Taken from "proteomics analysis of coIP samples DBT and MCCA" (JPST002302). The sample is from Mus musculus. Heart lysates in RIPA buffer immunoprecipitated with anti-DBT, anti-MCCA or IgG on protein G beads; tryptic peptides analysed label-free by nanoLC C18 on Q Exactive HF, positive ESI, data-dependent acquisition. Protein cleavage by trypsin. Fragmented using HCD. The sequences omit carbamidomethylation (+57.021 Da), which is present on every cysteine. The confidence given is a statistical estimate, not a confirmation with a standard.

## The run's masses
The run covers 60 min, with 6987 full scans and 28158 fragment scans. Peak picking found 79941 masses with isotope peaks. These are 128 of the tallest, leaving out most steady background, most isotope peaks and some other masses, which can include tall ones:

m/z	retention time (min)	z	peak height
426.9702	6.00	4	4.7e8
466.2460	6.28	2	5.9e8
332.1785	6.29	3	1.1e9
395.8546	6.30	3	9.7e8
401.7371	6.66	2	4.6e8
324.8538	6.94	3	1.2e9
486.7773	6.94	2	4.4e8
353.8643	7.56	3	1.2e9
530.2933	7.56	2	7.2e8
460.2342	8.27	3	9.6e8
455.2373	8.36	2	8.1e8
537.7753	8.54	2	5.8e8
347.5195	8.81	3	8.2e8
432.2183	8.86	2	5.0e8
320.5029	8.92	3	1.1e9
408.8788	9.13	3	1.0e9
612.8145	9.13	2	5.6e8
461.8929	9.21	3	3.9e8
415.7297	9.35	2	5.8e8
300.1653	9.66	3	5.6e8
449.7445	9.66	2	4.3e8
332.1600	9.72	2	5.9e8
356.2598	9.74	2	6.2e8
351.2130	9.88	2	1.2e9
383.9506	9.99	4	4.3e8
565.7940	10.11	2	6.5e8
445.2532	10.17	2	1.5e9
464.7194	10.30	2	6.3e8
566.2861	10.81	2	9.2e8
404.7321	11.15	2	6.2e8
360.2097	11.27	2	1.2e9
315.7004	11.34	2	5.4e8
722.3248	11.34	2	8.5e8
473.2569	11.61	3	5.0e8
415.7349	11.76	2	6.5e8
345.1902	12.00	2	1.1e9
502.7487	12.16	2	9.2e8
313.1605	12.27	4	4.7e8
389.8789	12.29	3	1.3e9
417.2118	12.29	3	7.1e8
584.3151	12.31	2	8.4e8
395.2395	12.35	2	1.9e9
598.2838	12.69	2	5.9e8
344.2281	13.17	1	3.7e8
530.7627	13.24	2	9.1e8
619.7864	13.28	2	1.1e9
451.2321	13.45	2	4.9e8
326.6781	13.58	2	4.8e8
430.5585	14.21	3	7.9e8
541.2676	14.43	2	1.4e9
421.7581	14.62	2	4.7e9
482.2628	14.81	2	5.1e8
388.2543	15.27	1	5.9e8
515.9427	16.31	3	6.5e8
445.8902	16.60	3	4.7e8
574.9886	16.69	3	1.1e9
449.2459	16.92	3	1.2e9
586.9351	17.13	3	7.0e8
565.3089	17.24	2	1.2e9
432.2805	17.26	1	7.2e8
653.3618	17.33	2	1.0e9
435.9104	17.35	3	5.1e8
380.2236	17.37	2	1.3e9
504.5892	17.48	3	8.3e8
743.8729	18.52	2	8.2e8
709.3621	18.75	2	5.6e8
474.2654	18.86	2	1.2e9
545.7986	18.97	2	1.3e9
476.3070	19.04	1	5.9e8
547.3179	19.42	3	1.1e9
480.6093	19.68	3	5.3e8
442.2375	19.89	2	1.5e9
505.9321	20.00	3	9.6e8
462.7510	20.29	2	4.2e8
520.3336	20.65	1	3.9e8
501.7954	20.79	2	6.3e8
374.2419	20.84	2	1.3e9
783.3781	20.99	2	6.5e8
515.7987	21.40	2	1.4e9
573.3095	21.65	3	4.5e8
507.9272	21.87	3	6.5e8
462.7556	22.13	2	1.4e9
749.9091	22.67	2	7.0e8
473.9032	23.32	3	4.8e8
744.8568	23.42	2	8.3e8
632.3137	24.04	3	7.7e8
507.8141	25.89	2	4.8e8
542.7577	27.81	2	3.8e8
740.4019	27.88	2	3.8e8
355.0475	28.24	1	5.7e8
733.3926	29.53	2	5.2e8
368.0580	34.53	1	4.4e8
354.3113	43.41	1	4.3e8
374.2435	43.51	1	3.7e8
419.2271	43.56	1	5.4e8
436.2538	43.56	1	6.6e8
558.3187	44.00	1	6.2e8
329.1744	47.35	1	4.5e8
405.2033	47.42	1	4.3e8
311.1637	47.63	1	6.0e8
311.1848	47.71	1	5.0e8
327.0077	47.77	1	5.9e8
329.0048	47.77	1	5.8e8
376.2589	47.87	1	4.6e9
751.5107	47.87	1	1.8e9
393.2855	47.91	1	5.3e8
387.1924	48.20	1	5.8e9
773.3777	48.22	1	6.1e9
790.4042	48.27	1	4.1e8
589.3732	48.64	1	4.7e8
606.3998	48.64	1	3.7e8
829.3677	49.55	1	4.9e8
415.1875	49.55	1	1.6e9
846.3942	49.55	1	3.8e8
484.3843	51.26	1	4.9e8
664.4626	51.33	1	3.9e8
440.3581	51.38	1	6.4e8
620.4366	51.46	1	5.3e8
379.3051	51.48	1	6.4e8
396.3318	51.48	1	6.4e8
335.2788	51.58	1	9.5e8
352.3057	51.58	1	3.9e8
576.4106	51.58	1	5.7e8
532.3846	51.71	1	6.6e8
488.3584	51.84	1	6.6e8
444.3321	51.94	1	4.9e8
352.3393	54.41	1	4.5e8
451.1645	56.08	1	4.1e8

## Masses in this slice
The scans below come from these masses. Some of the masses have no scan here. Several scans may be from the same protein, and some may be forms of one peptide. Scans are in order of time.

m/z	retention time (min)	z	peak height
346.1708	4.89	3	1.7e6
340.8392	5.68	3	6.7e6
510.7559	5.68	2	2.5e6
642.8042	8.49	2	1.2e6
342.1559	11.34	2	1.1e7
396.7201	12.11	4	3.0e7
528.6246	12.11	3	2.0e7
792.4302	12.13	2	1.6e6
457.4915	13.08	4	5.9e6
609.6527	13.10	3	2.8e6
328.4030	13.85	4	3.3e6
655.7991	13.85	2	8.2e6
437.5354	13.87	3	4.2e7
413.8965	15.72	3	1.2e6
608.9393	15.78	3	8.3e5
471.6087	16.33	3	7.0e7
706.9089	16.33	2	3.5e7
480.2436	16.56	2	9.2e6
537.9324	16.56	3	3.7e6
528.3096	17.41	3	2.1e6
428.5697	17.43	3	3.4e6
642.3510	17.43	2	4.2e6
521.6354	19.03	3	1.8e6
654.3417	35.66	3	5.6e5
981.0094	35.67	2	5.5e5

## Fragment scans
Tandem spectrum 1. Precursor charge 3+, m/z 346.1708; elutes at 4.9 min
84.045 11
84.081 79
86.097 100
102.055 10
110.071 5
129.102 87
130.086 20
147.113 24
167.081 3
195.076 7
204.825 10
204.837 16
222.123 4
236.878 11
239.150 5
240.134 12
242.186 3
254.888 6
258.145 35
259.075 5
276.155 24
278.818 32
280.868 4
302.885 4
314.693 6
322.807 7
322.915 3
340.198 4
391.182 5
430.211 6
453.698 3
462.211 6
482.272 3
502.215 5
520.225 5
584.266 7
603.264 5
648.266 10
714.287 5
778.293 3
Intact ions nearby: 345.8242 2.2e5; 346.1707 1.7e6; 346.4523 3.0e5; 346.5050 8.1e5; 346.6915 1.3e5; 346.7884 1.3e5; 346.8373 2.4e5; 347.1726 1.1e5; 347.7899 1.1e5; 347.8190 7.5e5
First choice: LKQM[+15.9949]EDEK
Match probability: 99%
Peak labels:
84.045 11 immonium E-H2O
84.081 79 immonium K-NH3
86.097 100 immonium L/I
102.055 10 immonium E
110.071 5 ?
129.102 87 y1-H2O
130.086 20 y1-NH3
147.113 24 y1
167.081 3 ?
195.076 7 ?
204.825 10 ?
204.837 16 ?
222.123 4 ?
236.878 11 ?
239.150 5 ?
240.134 12 ?
242.186 3 b2
254.888 6 ?
258.145 35 y2-H2O
259.075 5 ?
276.155 24 y2
278.818 32 ?
280.868 4 ?
302.885 4 ?
314.693 6 ?
322.807 7 ?
322.915 3 ?
340.198 4 ?
391.182 5 y3
430.211 6 y7-CH4SO 2+
453.698 3 y7-NH3 2+
462.211 6 y7 2+
482.272 3 ?
502.215 5 y4-H2O
520.225 5 y4
584.266 7 ?
603.264 5 y5-CH4SO
648.266 10 ?
714.287 5 ?
778.293 3 y6-NH3

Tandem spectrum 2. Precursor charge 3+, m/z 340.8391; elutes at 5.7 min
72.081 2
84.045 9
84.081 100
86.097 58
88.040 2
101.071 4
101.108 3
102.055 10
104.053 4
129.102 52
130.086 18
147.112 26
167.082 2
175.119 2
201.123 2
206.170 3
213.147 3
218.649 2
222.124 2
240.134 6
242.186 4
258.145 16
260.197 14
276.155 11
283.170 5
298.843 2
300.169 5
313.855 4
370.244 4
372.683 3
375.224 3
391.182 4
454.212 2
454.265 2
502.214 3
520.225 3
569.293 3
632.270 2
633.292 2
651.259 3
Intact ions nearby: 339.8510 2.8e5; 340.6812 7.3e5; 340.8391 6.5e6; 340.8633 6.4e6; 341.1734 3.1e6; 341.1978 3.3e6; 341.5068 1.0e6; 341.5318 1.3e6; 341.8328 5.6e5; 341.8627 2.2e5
Against scan 1, this peptide measures about 16.00 Da lighter. Recurring here: that scan's b2, y1, y2, y3 and y4. Moved by the same mass, divided by the ion's charge: scan 1's y7 2+ to 454.212.
First choice: LKQMEDEK
Match probability: 99%
Peak labels:
72.081 2 ?
84.045 9 immonium E-H2O
84.081 100 immonium K-NH3
86.097 58 immonium L/I
88.040 2 immonium D
101.071 4 immonium Q
101.108 3 immonium K
102.055 10 immonium E
104.053 4 immonium M
129.102 52 y1-H2O
130.086 18 y1-NH3
147.112 26 y1
167.082 2 ?
175.119 2 ?
201.123 2 ?
206.170 3 ?
213.147 3 ?
218.649 2 ?
222.124 2 ?
240.134 6 ?
242.186 4 b2
258.145 16 y2-H2O
260.197 14 ?
276.155 11 y2
283.170 5 ?
298.843 2 ?
300.169 5 ?
313.855 4 ?
370.244 4 b3
372.683 3 ?
375.224 3 ?
391.182 4 y3
454.212 2 y7 2+
454.265 2 ?
502.214 3 y4-H2O
520.225 3 y4
569.293 3 ?
632.270 2 ?
633.292 2 ?
651.259 3 y5

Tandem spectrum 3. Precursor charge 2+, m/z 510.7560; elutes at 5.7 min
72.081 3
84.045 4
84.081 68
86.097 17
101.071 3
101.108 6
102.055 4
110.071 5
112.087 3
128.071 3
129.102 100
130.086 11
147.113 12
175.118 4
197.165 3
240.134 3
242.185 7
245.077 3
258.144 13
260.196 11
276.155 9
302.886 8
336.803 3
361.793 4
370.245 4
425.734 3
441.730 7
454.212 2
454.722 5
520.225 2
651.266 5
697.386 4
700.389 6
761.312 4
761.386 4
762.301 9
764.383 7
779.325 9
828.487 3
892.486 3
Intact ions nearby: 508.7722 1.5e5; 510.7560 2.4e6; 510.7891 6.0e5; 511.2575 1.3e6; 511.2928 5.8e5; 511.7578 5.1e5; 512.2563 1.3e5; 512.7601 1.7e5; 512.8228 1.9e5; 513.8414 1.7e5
Same neutral mass as scan 2, in a different charge state and at about the same time. Shared peaks include scan 2's b2, b3, y1, y2, y4, y5 and y7 2+.
First choice: LKQMEDEK
Match probability: 99%
Peak labels:
72.081 3 ?
84.045 4 immonium E-H2O
84.081 68 immonium K-NH3
86.097 17 immonium L/I
101.071 3 immonium Q
101.108 6 immonium K
102.055 4 immonium E
110.071 5 ?
112.087 3 ?
128.071 3 ?
129.102 100 y1-H2O
130.086 11 y1-NH3
147.113 12 y1
175.118 4 ?
197.165 3 ?
240.134 3 ?
242.185 7 b2
245.077 3 ?
258.144 13 y2-H2O
260.196 11 ?
276.155 9 y2
302.886 8 ?
336.803 3 ?
361.793 4 ?
370.245 4 b3
425.734 3 ?
441.730 7 ?
454.212 2 y7 2+
454.722 5 ?
520.225 2 y4
651.266 5 y5
697.386 4 ?
700.389 6 ?
761.312 4 y6-H2O
761.386 4 ?
762.301 9 y6-NH3
764.383 7 ?
779.325 9 y6
828.487 3 ?
892.486 3 ?

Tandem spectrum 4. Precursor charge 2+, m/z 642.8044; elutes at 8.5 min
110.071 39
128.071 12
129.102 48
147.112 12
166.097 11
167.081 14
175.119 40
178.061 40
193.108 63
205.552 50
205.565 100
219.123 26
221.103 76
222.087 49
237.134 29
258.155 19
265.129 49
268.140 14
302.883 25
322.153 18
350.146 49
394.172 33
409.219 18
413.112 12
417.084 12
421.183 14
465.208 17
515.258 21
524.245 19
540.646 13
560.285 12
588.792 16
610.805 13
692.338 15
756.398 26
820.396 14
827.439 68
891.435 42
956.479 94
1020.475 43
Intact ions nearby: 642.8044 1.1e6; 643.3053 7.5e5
First choice: [+26.0157]-THEAQIQEM[+15.9949]R
Match probability: 85%
Peak labels:
110.071 39 immonium H
128.071 12 b1
129.102 48 ?
147.112 12 ?
166.097 11 ?
167.081 14 ?
175.119 40 y1
178.061 40 ?
193.108 63 ?
205.552 50 ?
205.565 100 ?
219.123 26 ?
221.103 76 ?
222.087 49 ?
237.134 29 a2
258.155 19 y2-CH4SO
265.129 49 b2
268.140 14 ?
302.883 25 ?
322.153 18 y2
350.146 49 ?
394.172 33 b3
409.219 18 ?
413.112 12 ?
417.084 12 ?
421.183 14 ?
465.208 17 b4
515.258 21 y4-CH4SO
524.245 19 ?
540.646 13 ?
560.285 12 ?
588.792 16 ?
610.805 13 parent-CH4SO 2+
692.338 15 y5
756.398 26 y6-CH4SO
820.396 14 y6
827.439 68 y7-CH4SO
891.435 42 y7
956.479 94 y8-CH4SO
1020.475 43 y8

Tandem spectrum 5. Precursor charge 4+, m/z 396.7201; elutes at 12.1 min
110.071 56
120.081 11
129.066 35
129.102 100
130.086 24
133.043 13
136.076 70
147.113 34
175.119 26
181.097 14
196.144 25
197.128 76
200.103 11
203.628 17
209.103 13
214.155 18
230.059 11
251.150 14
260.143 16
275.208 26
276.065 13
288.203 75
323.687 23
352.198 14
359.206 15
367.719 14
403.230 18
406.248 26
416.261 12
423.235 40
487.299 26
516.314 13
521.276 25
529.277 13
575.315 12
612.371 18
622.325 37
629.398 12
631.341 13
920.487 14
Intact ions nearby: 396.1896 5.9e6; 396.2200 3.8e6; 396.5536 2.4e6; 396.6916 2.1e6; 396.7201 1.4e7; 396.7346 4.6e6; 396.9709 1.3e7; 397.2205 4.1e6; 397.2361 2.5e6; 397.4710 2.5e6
First choice: QIATLHAQVTDMKK
Match probability: 99%
Peak labels:
110.071 56 immonium H
120.081 11 ?
129.066 35 ?
129.102 100 y1-H2O
130.086 24 y1-NH3
133.043 13 ?
136.076 70 ?
147.113 34 y1
175.119 26 ?
181.097 14 ?
196.144 25 ?
197.128 76 ?
200.103 11 ?
203.628 17 y3 2+
209.103 13 ?
214.155 18 a2
230.059 11 ?
251.150 14 ?
260.143 16 ?
275.208 26 y2
276.065 13 ?
288.203 75 ?
323.687 23 b6-H2O 2+
352.198 14 y6-H2O 2+
359.206 15 b7-H2O 2+
367.719 14 ?
403.230 18 ?
406.248 26 y3
416.261 12 ?
423.235 40 b8-H2O 2+
487.299 26 ?
516.314 13 ?
521.276 25 y4
529.277 13 y9 2+
575.315 12 ?
612.371 18 ?
622.325 37 y5
629.398 12 ?
631.341 13 ?
920.487 14 y8

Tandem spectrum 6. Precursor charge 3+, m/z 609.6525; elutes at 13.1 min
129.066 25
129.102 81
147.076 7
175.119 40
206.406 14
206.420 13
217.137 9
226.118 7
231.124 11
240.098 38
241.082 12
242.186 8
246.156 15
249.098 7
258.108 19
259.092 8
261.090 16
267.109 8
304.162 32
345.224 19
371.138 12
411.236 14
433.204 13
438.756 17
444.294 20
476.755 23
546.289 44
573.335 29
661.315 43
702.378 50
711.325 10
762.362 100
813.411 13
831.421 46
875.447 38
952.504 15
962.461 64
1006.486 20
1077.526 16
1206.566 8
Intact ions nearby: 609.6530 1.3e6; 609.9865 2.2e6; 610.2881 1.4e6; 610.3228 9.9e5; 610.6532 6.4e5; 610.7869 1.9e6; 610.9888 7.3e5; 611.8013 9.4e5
First choice: LKNKHEAMITDLEER
Match probability: 98%
Peak labels:
129.066 25 ?
129.102 81 ?
147.076 7 ?
175.119 40 y1
206.406 14 ?
206.420 13 ?
217.137 9 ?
226.118 7 ?
231.124 11 ?
240.098 38 ?
241.082 12 internal EE-H2O
242.186 8 b2
246.156 15 ?
249.098 7 internal HE-H2O
258.108 19 ?
259.092 8 internal EE
261.090 16 ?
267.109 8 internal HE
304.162 32 y2
345.224 19 ?
371.138 12 ?
411.236 14 b7 2+
433.204 13 y3
438.756 17 ?
444.294 20 ?
476.755 23 b8 2+
546.289 44 y4
573.335 29 ?
661.315 43 y5
702.378 50 ?
711.325 10 ?
762.362 100 y6
813.411 13 ?
831.421 46 ?
875.447 38 y7
952.504 15 b8
962.461 64 ?
1006.486 20 y8
1077.526 16 y9
1206.566 8 y10

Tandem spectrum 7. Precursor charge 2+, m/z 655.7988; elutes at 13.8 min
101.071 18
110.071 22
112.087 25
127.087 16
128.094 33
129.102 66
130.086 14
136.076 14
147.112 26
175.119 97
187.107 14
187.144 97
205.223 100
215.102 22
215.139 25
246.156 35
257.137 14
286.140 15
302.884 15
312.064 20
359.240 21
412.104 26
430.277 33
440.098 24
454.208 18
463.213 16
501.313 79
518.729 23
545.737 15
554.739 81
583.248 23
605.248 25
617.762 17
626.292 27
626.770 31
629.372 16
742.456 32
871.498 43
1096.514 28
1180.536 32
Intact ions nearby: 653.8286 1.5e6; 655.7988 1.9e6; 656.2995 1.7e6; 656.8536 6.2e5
First choice: KEEELQAALAR with an iron(III) ion in place of three protons (+52.911 Da) (unlocalised)
Match probability: 90%
Peak labels:
101.071 18 immonium Q
110.071 22 ?
112.087 25 immonium R-NH3
127.087 16 ?
128.094 33 ?
129.102 66 ?
130.086 14 ?
136.076 14 ?
147.112 26 ?
175.119 97 y1
187.107 14 ?
187.144 97 ?
205.223 100 ?
215.102 22 ?
215.139 25 ?
246.156 35 y2
257.137 14 ?
286.140 15 ?
302.884 15 ?
312.064 20 ?
359.240 21 y3
412.104 26 a3
430.277 33 y4
440.098 24 b3
454.208 18 ?
463.213 16 ?
501.313 79 y5
518.729 23 ?
545.737 15 ?
554.739 81 ?
583.248 23 ?
605.248 25 ?
617.762 17 ?
626.292 27 ?
626.770 31 ?
629.372 16 y6
742.456 32 y7
871.498 43 y8
1096.514 28 ?
1180.536 32 ?

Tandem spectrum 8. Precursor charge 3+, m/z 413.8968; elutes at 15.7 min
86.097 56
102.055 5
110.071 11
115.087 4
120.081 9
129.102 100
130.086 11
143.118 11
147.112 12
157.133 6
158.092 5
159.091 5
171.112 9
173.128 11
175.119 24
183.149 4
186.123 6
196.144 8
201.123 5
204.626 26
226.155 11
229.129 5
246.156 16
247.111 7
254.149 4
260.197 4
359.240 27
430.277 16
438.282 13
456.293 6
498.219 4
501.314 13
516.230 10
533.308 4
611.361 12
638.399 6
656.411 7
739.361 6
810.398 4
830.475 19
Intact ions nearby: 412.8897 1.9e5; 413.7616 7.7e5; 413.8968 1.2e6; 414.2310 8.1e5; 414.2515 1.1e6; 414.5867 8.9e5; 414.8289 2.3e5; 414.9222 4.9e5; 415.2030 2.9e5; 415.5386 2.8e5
First choice: not identified

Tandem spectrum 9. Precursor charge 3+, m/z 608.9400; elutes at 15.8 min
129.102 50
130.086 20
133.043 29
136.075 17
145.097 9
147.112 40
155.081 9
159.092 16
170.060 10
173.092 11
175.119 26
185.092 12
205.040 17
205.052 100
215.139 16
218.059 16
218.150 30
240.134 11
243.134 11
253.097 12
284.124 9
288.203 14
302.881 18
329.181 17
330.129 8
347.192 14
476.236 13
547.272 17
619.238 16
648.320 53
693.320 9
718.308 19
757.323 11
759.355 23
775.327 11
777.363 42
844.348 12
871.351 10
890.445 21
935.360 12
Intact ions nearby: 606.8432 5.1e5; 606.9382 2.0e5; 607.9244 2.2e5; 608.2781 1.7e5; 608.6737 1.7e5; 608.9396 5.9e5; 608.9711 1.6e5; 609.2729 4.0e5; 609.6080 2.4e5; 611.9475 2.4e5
First choice: [+42.0106]-KM[+15.9949]EDGVGCLETAEEAK
Match probability: 80%
Peak labels:
129.102 50 y1-H2O
130.086 20 y1-NH3
133.043 29 immonium C(cam)
136.075 17 ?
145.097 9 internal TA-CO
147.112 40 y1
155.081 9 internal TA-H2O
159.092 16 ?
170.060 10 ?
173.092 11 internal TA
175.119 26 ?
185.092 12 ?
205.040 17 ?
205.052 100 ?
215.139 16 internal LE-CO
218.059 16 internal GC
218.150 30 y2
240.134 11 ?
243.134 11 internal LE
253.097 12 ?
284.124 9 ?
288.203 14 ?
302.881 18 ?
329.181 17 y3-H2O
330.129 8 internal AEE
347.192 14 y3
476.236 13 y4
547.272 17 y5
619.238 16 b5
648.320 53 y6
693.320 9 ?
718.308 19 b6
757.323 11 b7-H2O
759.355 23 y7-H2O
775.327 11 b7
777.363 42 y7
844.348 12 ?
871.351 10 ?
890.445 21 y8
935.360 12 b8

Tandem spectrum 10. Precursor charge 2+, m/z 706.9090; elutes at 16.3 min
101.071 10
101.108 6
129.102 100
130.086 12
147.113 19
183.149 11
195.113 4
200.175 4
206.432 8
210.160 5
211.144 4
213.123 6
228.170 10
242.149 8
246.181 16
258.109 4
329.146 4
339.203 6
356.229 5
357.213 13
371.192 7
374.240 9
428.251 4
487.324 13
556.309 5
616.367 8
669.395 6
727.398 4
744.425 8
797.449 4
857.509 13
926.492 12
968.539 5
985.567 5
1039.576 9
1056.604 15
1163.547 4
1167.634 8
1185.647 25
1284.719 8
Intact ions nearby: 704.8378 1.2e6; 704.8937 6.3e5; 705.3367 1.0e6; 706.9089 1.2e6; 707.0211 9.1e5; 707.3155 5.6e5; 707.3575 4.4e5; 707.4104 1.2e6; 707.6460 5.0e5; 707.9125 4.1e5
First choice: KVEAQLQELQVK
Match probability: 99%
Peak labels:
101.071 10 immonium Q
101.108 6 a1
129.102 100 y1-H2O
130.086 12 y1-NH3
147.113 19 y1
183.149 11 ?
195.113 4 ?
200.175 4 a2
206.432 8 ?
210.160 5 b2-H2O
211.144 4 b2-NH3
213.123 6 ?
228.170 10 b2
242.149 8 internal QL
246.181 16 y2
258.109 4 internal QE
329.146 4 internal EAQ
339.203 6 b3-H2O
356.229 5 y3-H2O
357.213 13 b3
371.192 7 internal LQE
374.240 9 y3
428.251 4 b4
487.324 13 y4
556.309 5 b5
616.367 8 y5
669.395 6 b6
727.398 4 y6-NH3
744.425 8 y6
797.449 4 b7
857.509 13 y7
926.492 12 b8
968.539 5 y8-NH3
985.567 5 y8
1039.576 9 b9
1056.604 15 y9
1163.547 4 ?
1167.634 8 b10
1185.647 25 y10
1284.719 8 y11

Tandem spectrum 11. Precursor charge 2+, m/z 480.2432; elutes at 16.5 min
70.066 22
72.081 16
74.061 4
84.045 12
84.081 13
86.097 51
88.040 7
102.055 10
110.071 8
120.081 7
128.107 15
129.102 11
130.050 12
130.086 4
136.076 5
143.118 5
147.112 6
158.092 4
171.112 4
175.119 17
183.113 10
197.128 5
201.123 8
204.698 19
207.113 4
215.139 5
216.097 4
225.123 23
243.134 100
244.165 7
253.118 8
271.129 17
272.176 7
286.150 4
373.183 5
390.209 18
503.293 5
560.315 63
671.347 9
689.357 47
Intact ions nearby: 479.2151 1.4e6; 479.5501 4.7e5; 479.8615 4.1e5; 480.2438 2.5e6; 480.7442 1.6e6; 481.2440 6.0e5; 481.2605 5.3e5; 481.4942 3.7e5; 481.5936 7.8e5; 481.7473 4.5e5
First choice: [+42.0106]-DLEGLSQR
Match probability: 80%
Peak labels:
70.066 22 ?
72.081 16 ?
74.061 4 ?
84.045 12 immonium E-H2O
84.081 13 ?
86.097 51 immonium L/I
88.040 7 immonium D
102.055 10 immonium E
110.071 8 ?
120.081 7 ?
128.107 15 ?
129.102 11 ?
130.050 12 a1
130.086 4 ?
136.076 5 ?
143.118 5 internal GL-CO
147.112 6 ?
158.092 4 y1-NH3
171.112 4 internal GL
175.119 17 y1
183.113 10 internal LS-H2O
197.128 5 ?
201.123 8 internal LS
204.698 19 ?
207.113 4 ?
215.139 5 ?
216.097 4 internal SQ
225.123 23 ?
243.134 100 a2
244.165 7 ?
253.118 8 b2-H2O
271.129 17 b2
272.176 7 ?
286.150 4 y2-NH3
373.183 5 y3-NH3
390.209 18 y3
503.293 5 y4
560.315 63 y5
671.347 9 y6-H2O
689.357 47 y6

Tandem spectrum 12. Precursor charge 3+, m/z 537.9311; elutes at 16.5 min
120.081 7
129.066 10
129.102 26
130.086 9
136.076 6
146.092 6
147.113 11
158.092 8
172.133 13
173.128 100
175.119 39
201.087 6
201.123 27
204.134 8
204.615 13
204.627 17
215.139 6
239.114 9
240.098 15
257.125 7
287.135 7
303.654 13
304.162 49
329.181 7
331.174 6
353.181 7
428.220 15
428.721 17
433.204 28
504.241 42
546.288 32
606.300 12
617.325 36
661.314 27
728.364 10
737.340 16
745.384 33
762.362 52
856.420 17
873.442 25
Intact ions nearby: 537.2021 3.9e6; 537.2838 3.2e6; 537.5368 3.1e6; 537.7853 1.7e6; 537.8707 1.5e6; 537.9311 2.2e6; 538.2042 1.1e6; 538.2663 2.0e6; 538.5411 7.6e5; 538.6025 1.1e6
Compared with scan 6, this peptide measures about 215.16 Da lighter. Shared peaks include that scan's y1, y2, y3, y4, y5 and y6. Shifted by that mass, divided by the ion's charge: scan 6's b7 2+ to 303.654 (b5 2+ here), b8 to 737.340 (b6 here).
First choice: [+26.0157]-NKHEAMITDLEER
Match probability: 75%
Peak labels:
120.081 7 ?
129.066 10 ?
129.102 26 ?
130.086 9 ?
136.076 6 ?
146.092 6 ?
147.113 11 ?
158.092 8 y1-NH3
172.133 13 ?
173.128 100 ?
175.119 39 y1
201.087 6 ?
201.123 27 ?
204.134 8 ?
204.615 13 ?
204.627 17 ?
215.139 6 ?
239.114 9 ?
240.098 15 ?
257.125 7 ?
287.135 7 y2-NH3
303.654 13 b5 2+
304.162 49 y2
329.181 7 ?
331.174 6 ?
353.181 7 ?
428.220 15 ?
428.721 17 ?
433.204 28 y3
504.241 42 ?
546.288 32 y4
606.300 12 b5
617.325 36 ?
661.314 27 y5
728.364 10 ?
737.340 16 b6
745.384 33 ?
762.362 52 y6
856.420 17 ?
873.442 25 ?

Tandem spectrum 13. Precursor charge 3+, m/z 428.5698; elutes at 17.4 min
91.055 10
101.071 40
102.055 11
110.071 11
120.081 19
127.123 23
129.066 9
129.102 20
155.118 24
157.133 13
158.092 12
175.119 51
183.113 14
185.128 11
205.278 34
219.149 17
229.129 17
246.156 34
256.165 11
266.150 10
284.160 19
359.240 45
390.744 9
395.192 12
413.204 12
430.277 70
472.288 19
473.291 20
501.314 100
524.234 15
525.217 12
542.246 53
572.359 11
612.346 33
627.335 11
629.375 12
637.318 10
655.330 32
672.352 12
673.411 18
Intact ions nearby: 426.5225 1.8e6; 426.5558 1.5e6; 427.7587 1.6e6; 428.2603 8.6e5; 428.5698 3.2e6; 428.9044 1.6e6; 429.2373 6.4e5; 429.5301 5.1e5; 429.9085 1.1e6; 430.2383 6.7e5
Relative to scan 7, this peptide measures about 26.90 Da lighter. Recurring here: that scan's y1, y2, y3, y4, y5 and y6. Shifted by that mass: scan 7's b3 to 413.204.
First choice: [+26.0157]-KEEELQAALAR
Match probability: 90%
Peak labels:
91.055 10 ?
101.071 40 immonium Q
102.055 11 immonium E
110.071 11 ?
120.081 19 ?
127.123 23 a1
129.066 9 ?
129.102 20 ?
155.118 24 b1
157.133 13 internal AL-CO
158.092 12 y1-NH3
175.119 51 y1
183.113 14 ?
185.128 11 internal AL
205.278 34 ?
219.149 17 ?
229.129 17 y2-NH3
246.156 34 y2
256.165 11 a2
266.150 10 b2-H2O
284.160 19 b2
359.240 45 y3
390.744 9 ?
395.192 12 b3-H2O
413.204 12 b3
430.277 70 y4
472.288 19 ?
473.291 20 ?
501.314 100 y5
524.234 15 b4-H2O
525.217 12 b4-NH3
542.246 53 b4
572.359 11 ?
612.346 33 y6-NH3
627.335 11 a5
629.375 12 y6
637.318 10 b5-H2O
655.330 32 b5
672.352 12 ?
673.411 18 ?

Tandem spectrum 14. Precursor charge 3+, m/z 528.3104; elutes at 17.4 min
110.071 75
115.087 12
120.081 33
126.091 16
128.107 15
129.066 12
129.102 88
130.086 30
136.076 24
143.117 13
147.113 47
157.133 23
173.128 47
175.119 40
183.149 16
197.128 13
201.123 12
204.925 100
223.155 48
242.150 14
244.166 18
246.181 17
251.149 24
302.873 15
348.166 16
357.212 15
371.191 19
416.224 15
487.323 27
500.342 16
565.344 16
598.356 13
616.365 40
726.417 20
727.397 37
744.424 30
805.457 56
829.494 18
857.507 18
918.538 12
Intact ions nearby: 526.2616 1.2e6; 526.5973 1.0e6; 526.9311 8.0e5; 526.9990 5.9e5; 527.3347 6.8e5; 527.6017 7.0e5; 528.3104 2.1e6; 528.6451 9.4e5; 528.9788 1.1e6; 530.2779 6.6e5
Relative to scan 10, this peptide measures about 170.11 Da heavier. The peaks in common include scan 10's y1, y2, y4, y5, y6 and y7. Moved by the same mass: scan 10's b4 to 598.356 (b5 here), b5 to 726.417 (b6 here).
First choice: [+42.0106]-KKVEAQLQELQVK
Match probability: 55%
Also possible: K[+42.0106]KVEAQLQELQVK (10%); KK[+42.0106]VEAQLQELQVK (5%)
These differ only in where the modification sits.
Peak labels under the best match:
110.071 75 ?
115.087 12 ?
120.081 33 ?
126.091 16 ?
128.107 15 ?
129.066 12 ?
129.102 88 y1-H2O
130.086 30 y1-NH3
136.076 24 ?
143.117 13 a1
147.113 47 y1
157.133 23 ?
173.128 47 ?
175.119 40 ?
183.149 16 ?
197.128 13 ?
201.123 12 ?
204.925 100 ?
223.155 48 ?
242.150 14 ?
244.166 18 y4 2+
246.181 17 y2
251.149 24 ?
302.873 15 ?
348.166 16 ?
357.212 15 y3-NH3
371.191 19 internal LQE
416.224 15 ?
487.323 27 y4
500.342 16 ?
565.344 16 ?
598.356 13 b5
616.365 40 y5
726.417 20 b6
727.397 37 y6-NH3
744.424 30 y6
805.457 56 ?
829.494 18 ?
857.507 18 y7
918.538 12 ?

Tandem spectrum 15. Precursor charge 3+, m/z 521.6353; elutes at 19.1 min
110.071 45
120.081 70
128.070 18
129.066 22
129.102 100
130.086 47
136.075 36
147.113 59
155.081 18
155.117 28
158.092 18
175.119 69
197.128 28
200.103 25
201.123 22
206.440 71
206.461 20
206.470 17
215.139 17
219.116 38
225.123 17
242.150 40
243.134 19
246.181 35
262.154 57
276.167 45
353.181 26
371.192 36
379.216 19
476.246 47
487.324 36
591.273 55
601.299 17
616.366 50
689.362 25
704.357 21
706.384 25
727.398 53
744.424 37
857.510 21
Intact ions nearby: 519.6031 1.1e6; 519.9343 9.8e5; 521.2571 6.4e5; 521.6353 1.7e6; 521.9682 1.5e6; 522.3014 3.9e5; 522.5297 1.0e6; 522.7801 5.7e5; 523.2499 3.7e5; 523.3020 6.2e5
Against scan 10, the neutral mass is about 150.08 Da heavier. The peaks in common include that scan's y1, y2, y4, y5, y6 and y7. Shifted by that mass: scan 10's b5 to 706.384 (b6 here).
First choice: KKVEAQLQELQVK with a sodium ion in place of a proton (+21.982 Da) (unlocalised)
Match probability: 90%
Peak labels:
110.071 45 ?
120.081 70 ?
128.070 18 ?
129.066 22 ?
129.102 100 b2 2+
130.086 47 y1-NH3
136.075 36 ?
147.113 59 y1
155.081 18 ?
155.117 28 ?
158.092 18 ?
175.119 69 ?
197.128 28 ?
200.103 25 ?
201.123 22 ?
206.440 71 ?
206.461 20 ?
206.470 17 ?
215.139 17 ?
219.116 38 ?
225.123 17 ?
242.150 40 ?
243.134 19 ?
246.181 35 y2
262.154 57 ?
276.167 45 ?
353.181 26 internal LQE-H2O
371.192 36 internal LQE
379.216 19 ?
476.246 47 ?
487.324 36 y4
591.273 55 ?
601.299 17 ?
616.366 50 y5
689.362 25 b6-NH3
704.357 21 ?
706.384 25 b6
727.398 53 y6-NH3
744.424 37 y6
857.510 21 y7

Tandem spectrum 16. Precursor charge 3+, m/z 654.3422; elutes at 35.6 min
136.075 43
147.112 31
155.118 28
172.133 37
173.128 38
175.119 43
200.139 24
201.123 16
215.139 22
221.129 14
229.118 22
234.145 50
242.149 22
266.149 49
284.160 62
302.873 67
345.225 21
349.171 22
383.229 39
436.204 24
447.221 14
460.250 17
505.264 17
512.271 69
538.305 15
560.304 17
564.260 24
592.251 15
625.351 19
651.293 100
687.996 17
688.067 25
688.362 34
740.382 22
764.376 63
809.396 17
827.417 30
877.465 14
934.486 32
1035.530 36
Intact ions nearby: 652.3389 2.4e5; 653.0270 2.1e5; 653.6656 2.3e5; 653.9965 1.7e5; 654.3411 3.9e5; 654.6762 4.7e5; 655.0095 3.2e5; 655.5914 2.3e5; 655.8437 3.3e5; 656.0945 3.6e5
First choice: [+42.0106]-LQVELDSVTGLLSQSDSK
Match probability: 90%
Peak labels:
136.075 43 ?
147.112 31 y1
155.118 28 ?
172.133 37 ?
173.128 38 internal VT-CO
175.119 43 ?
200.139 24 ?
201.123 16 internal VT
215.139 22 ?
221.129 14 ?
229.118 22 internal VE
234.145 50 y2
242.149 22 ?
266.149 49 b2-H2O
284.160 62 b2
302.873 67 ?
345.225 21 ?
349.171 22 y3
383.229 39 b3
436.204 24 y4
447.221 14 ?
460.250 17 ?
505.264 17 ?
512.271 69 b4
538.305 15 ?
560.304 17 ?
564.260 24 y5
592.251 15 ?
625.351 19 b5
651.293 100 y6
687.996 17 ?
688.067 25 ?
688.362 34 ?
740.382 22 b6
764.376 63 y7
809.396 17 b7-H2O
827.417 30 b7
877.465 14 y8
934.486 32 y9
1035.530 36 y10

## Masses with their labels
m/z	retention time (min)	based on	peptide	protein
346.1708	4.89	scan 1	LKQM[+15.9949]EDEK	Myh9
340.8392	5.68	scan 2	LKQMEDEK	Myh9
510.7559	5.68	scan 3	LKQMEDEK	Myh9
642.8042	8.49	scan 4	[+26.0157]-THEAQIQEM[+15.9949]R	Myh9
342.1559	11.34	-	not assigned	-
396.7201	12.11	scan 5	QIATLHAQVTDMKK	Myh9
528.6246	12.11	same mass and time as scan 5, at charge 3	QIATLHAQVTDMKK	Myh9
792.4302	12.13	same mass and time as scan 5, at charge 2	QIATLHAQVTDMKK	Myh9
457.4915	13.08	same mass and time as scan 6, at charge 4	LKNKHEAMITDLEER	Myh9
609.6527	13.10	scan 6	LKNKHEAMITDLEER	Myh9
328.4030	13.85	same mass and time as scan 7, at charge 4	KEEELQAALAR + an iron(III) ion in place of three protons (+52.911 Da) (site open)	Myh9 (or a close relative)
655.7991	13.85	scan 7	KEEELQAALAR and an iron(III) ion in place of three protons (+52.911 Da), position not fixed by the fragments	Myh9 (or a close relative)
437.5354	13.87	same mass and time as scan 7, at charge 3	KEEELQAALAR with an iron(III) ion in place of three protons (+52.911 Da) (unlocalised)	Myh9 (or a close relative)
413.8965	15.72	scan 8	not assigned	-
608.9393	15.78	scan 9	[+42.0106]-KM[+15.9949]EDGVGCLETAEEAK (uncertain)	Myh9, if the peptide is right
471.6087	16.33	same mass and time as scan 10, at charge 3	KVEAQLQELQVK	Myh9
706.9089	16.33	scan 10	KVEAQLQELQVK	Myh9
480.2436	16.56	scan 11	[+42.0106]-DLEGLSQR (uncertain)	Myh9, if the peptide is right
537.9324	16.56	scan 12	[+26.0157]-NKHEAMITDLEER (uncertain)	Myh9, if the peptide is right
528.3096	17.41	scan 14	[+42.0106]-KKVEAQLQELQVK (uncertain)	Myh9, if the peptide is right
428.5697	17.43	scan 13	[+26.0157]-KEEELQAALAR	Myh9 (or a close relative)
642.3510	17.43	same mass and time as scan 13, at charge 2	[+26.0157]-KEEELQAALAR	Myh9 (or a close relative)
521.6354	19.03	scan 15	KKVEAQLQELQVK with a sodium ion in place of a proton (+21.982 Da) (unlocalised)	Myh9
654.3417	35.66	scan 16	[+42.0106]-LQVELDSVTGLLSQSDSK	Myh9
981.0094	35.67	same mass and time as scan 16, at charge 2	[+42.0106]-LQVELDSVTGLLSQSDSK	Myh9

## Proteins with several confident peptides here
- Scans 1, 2, 3, 4, 5, 6, 7, 10, 13, 15 and 16: 8 peptides of Myosin-9 (Myh9, Q8VDD5). These scans cover residues 1021-1035, 1081-1091, 1182-1191, 1248-1260, 1278-1295, 1331-1338 and 1358-1371 of its 1960 residues. 1 of the peptides could also come from a close relative. Scans 9, 11, 12 and 14 may belong here too.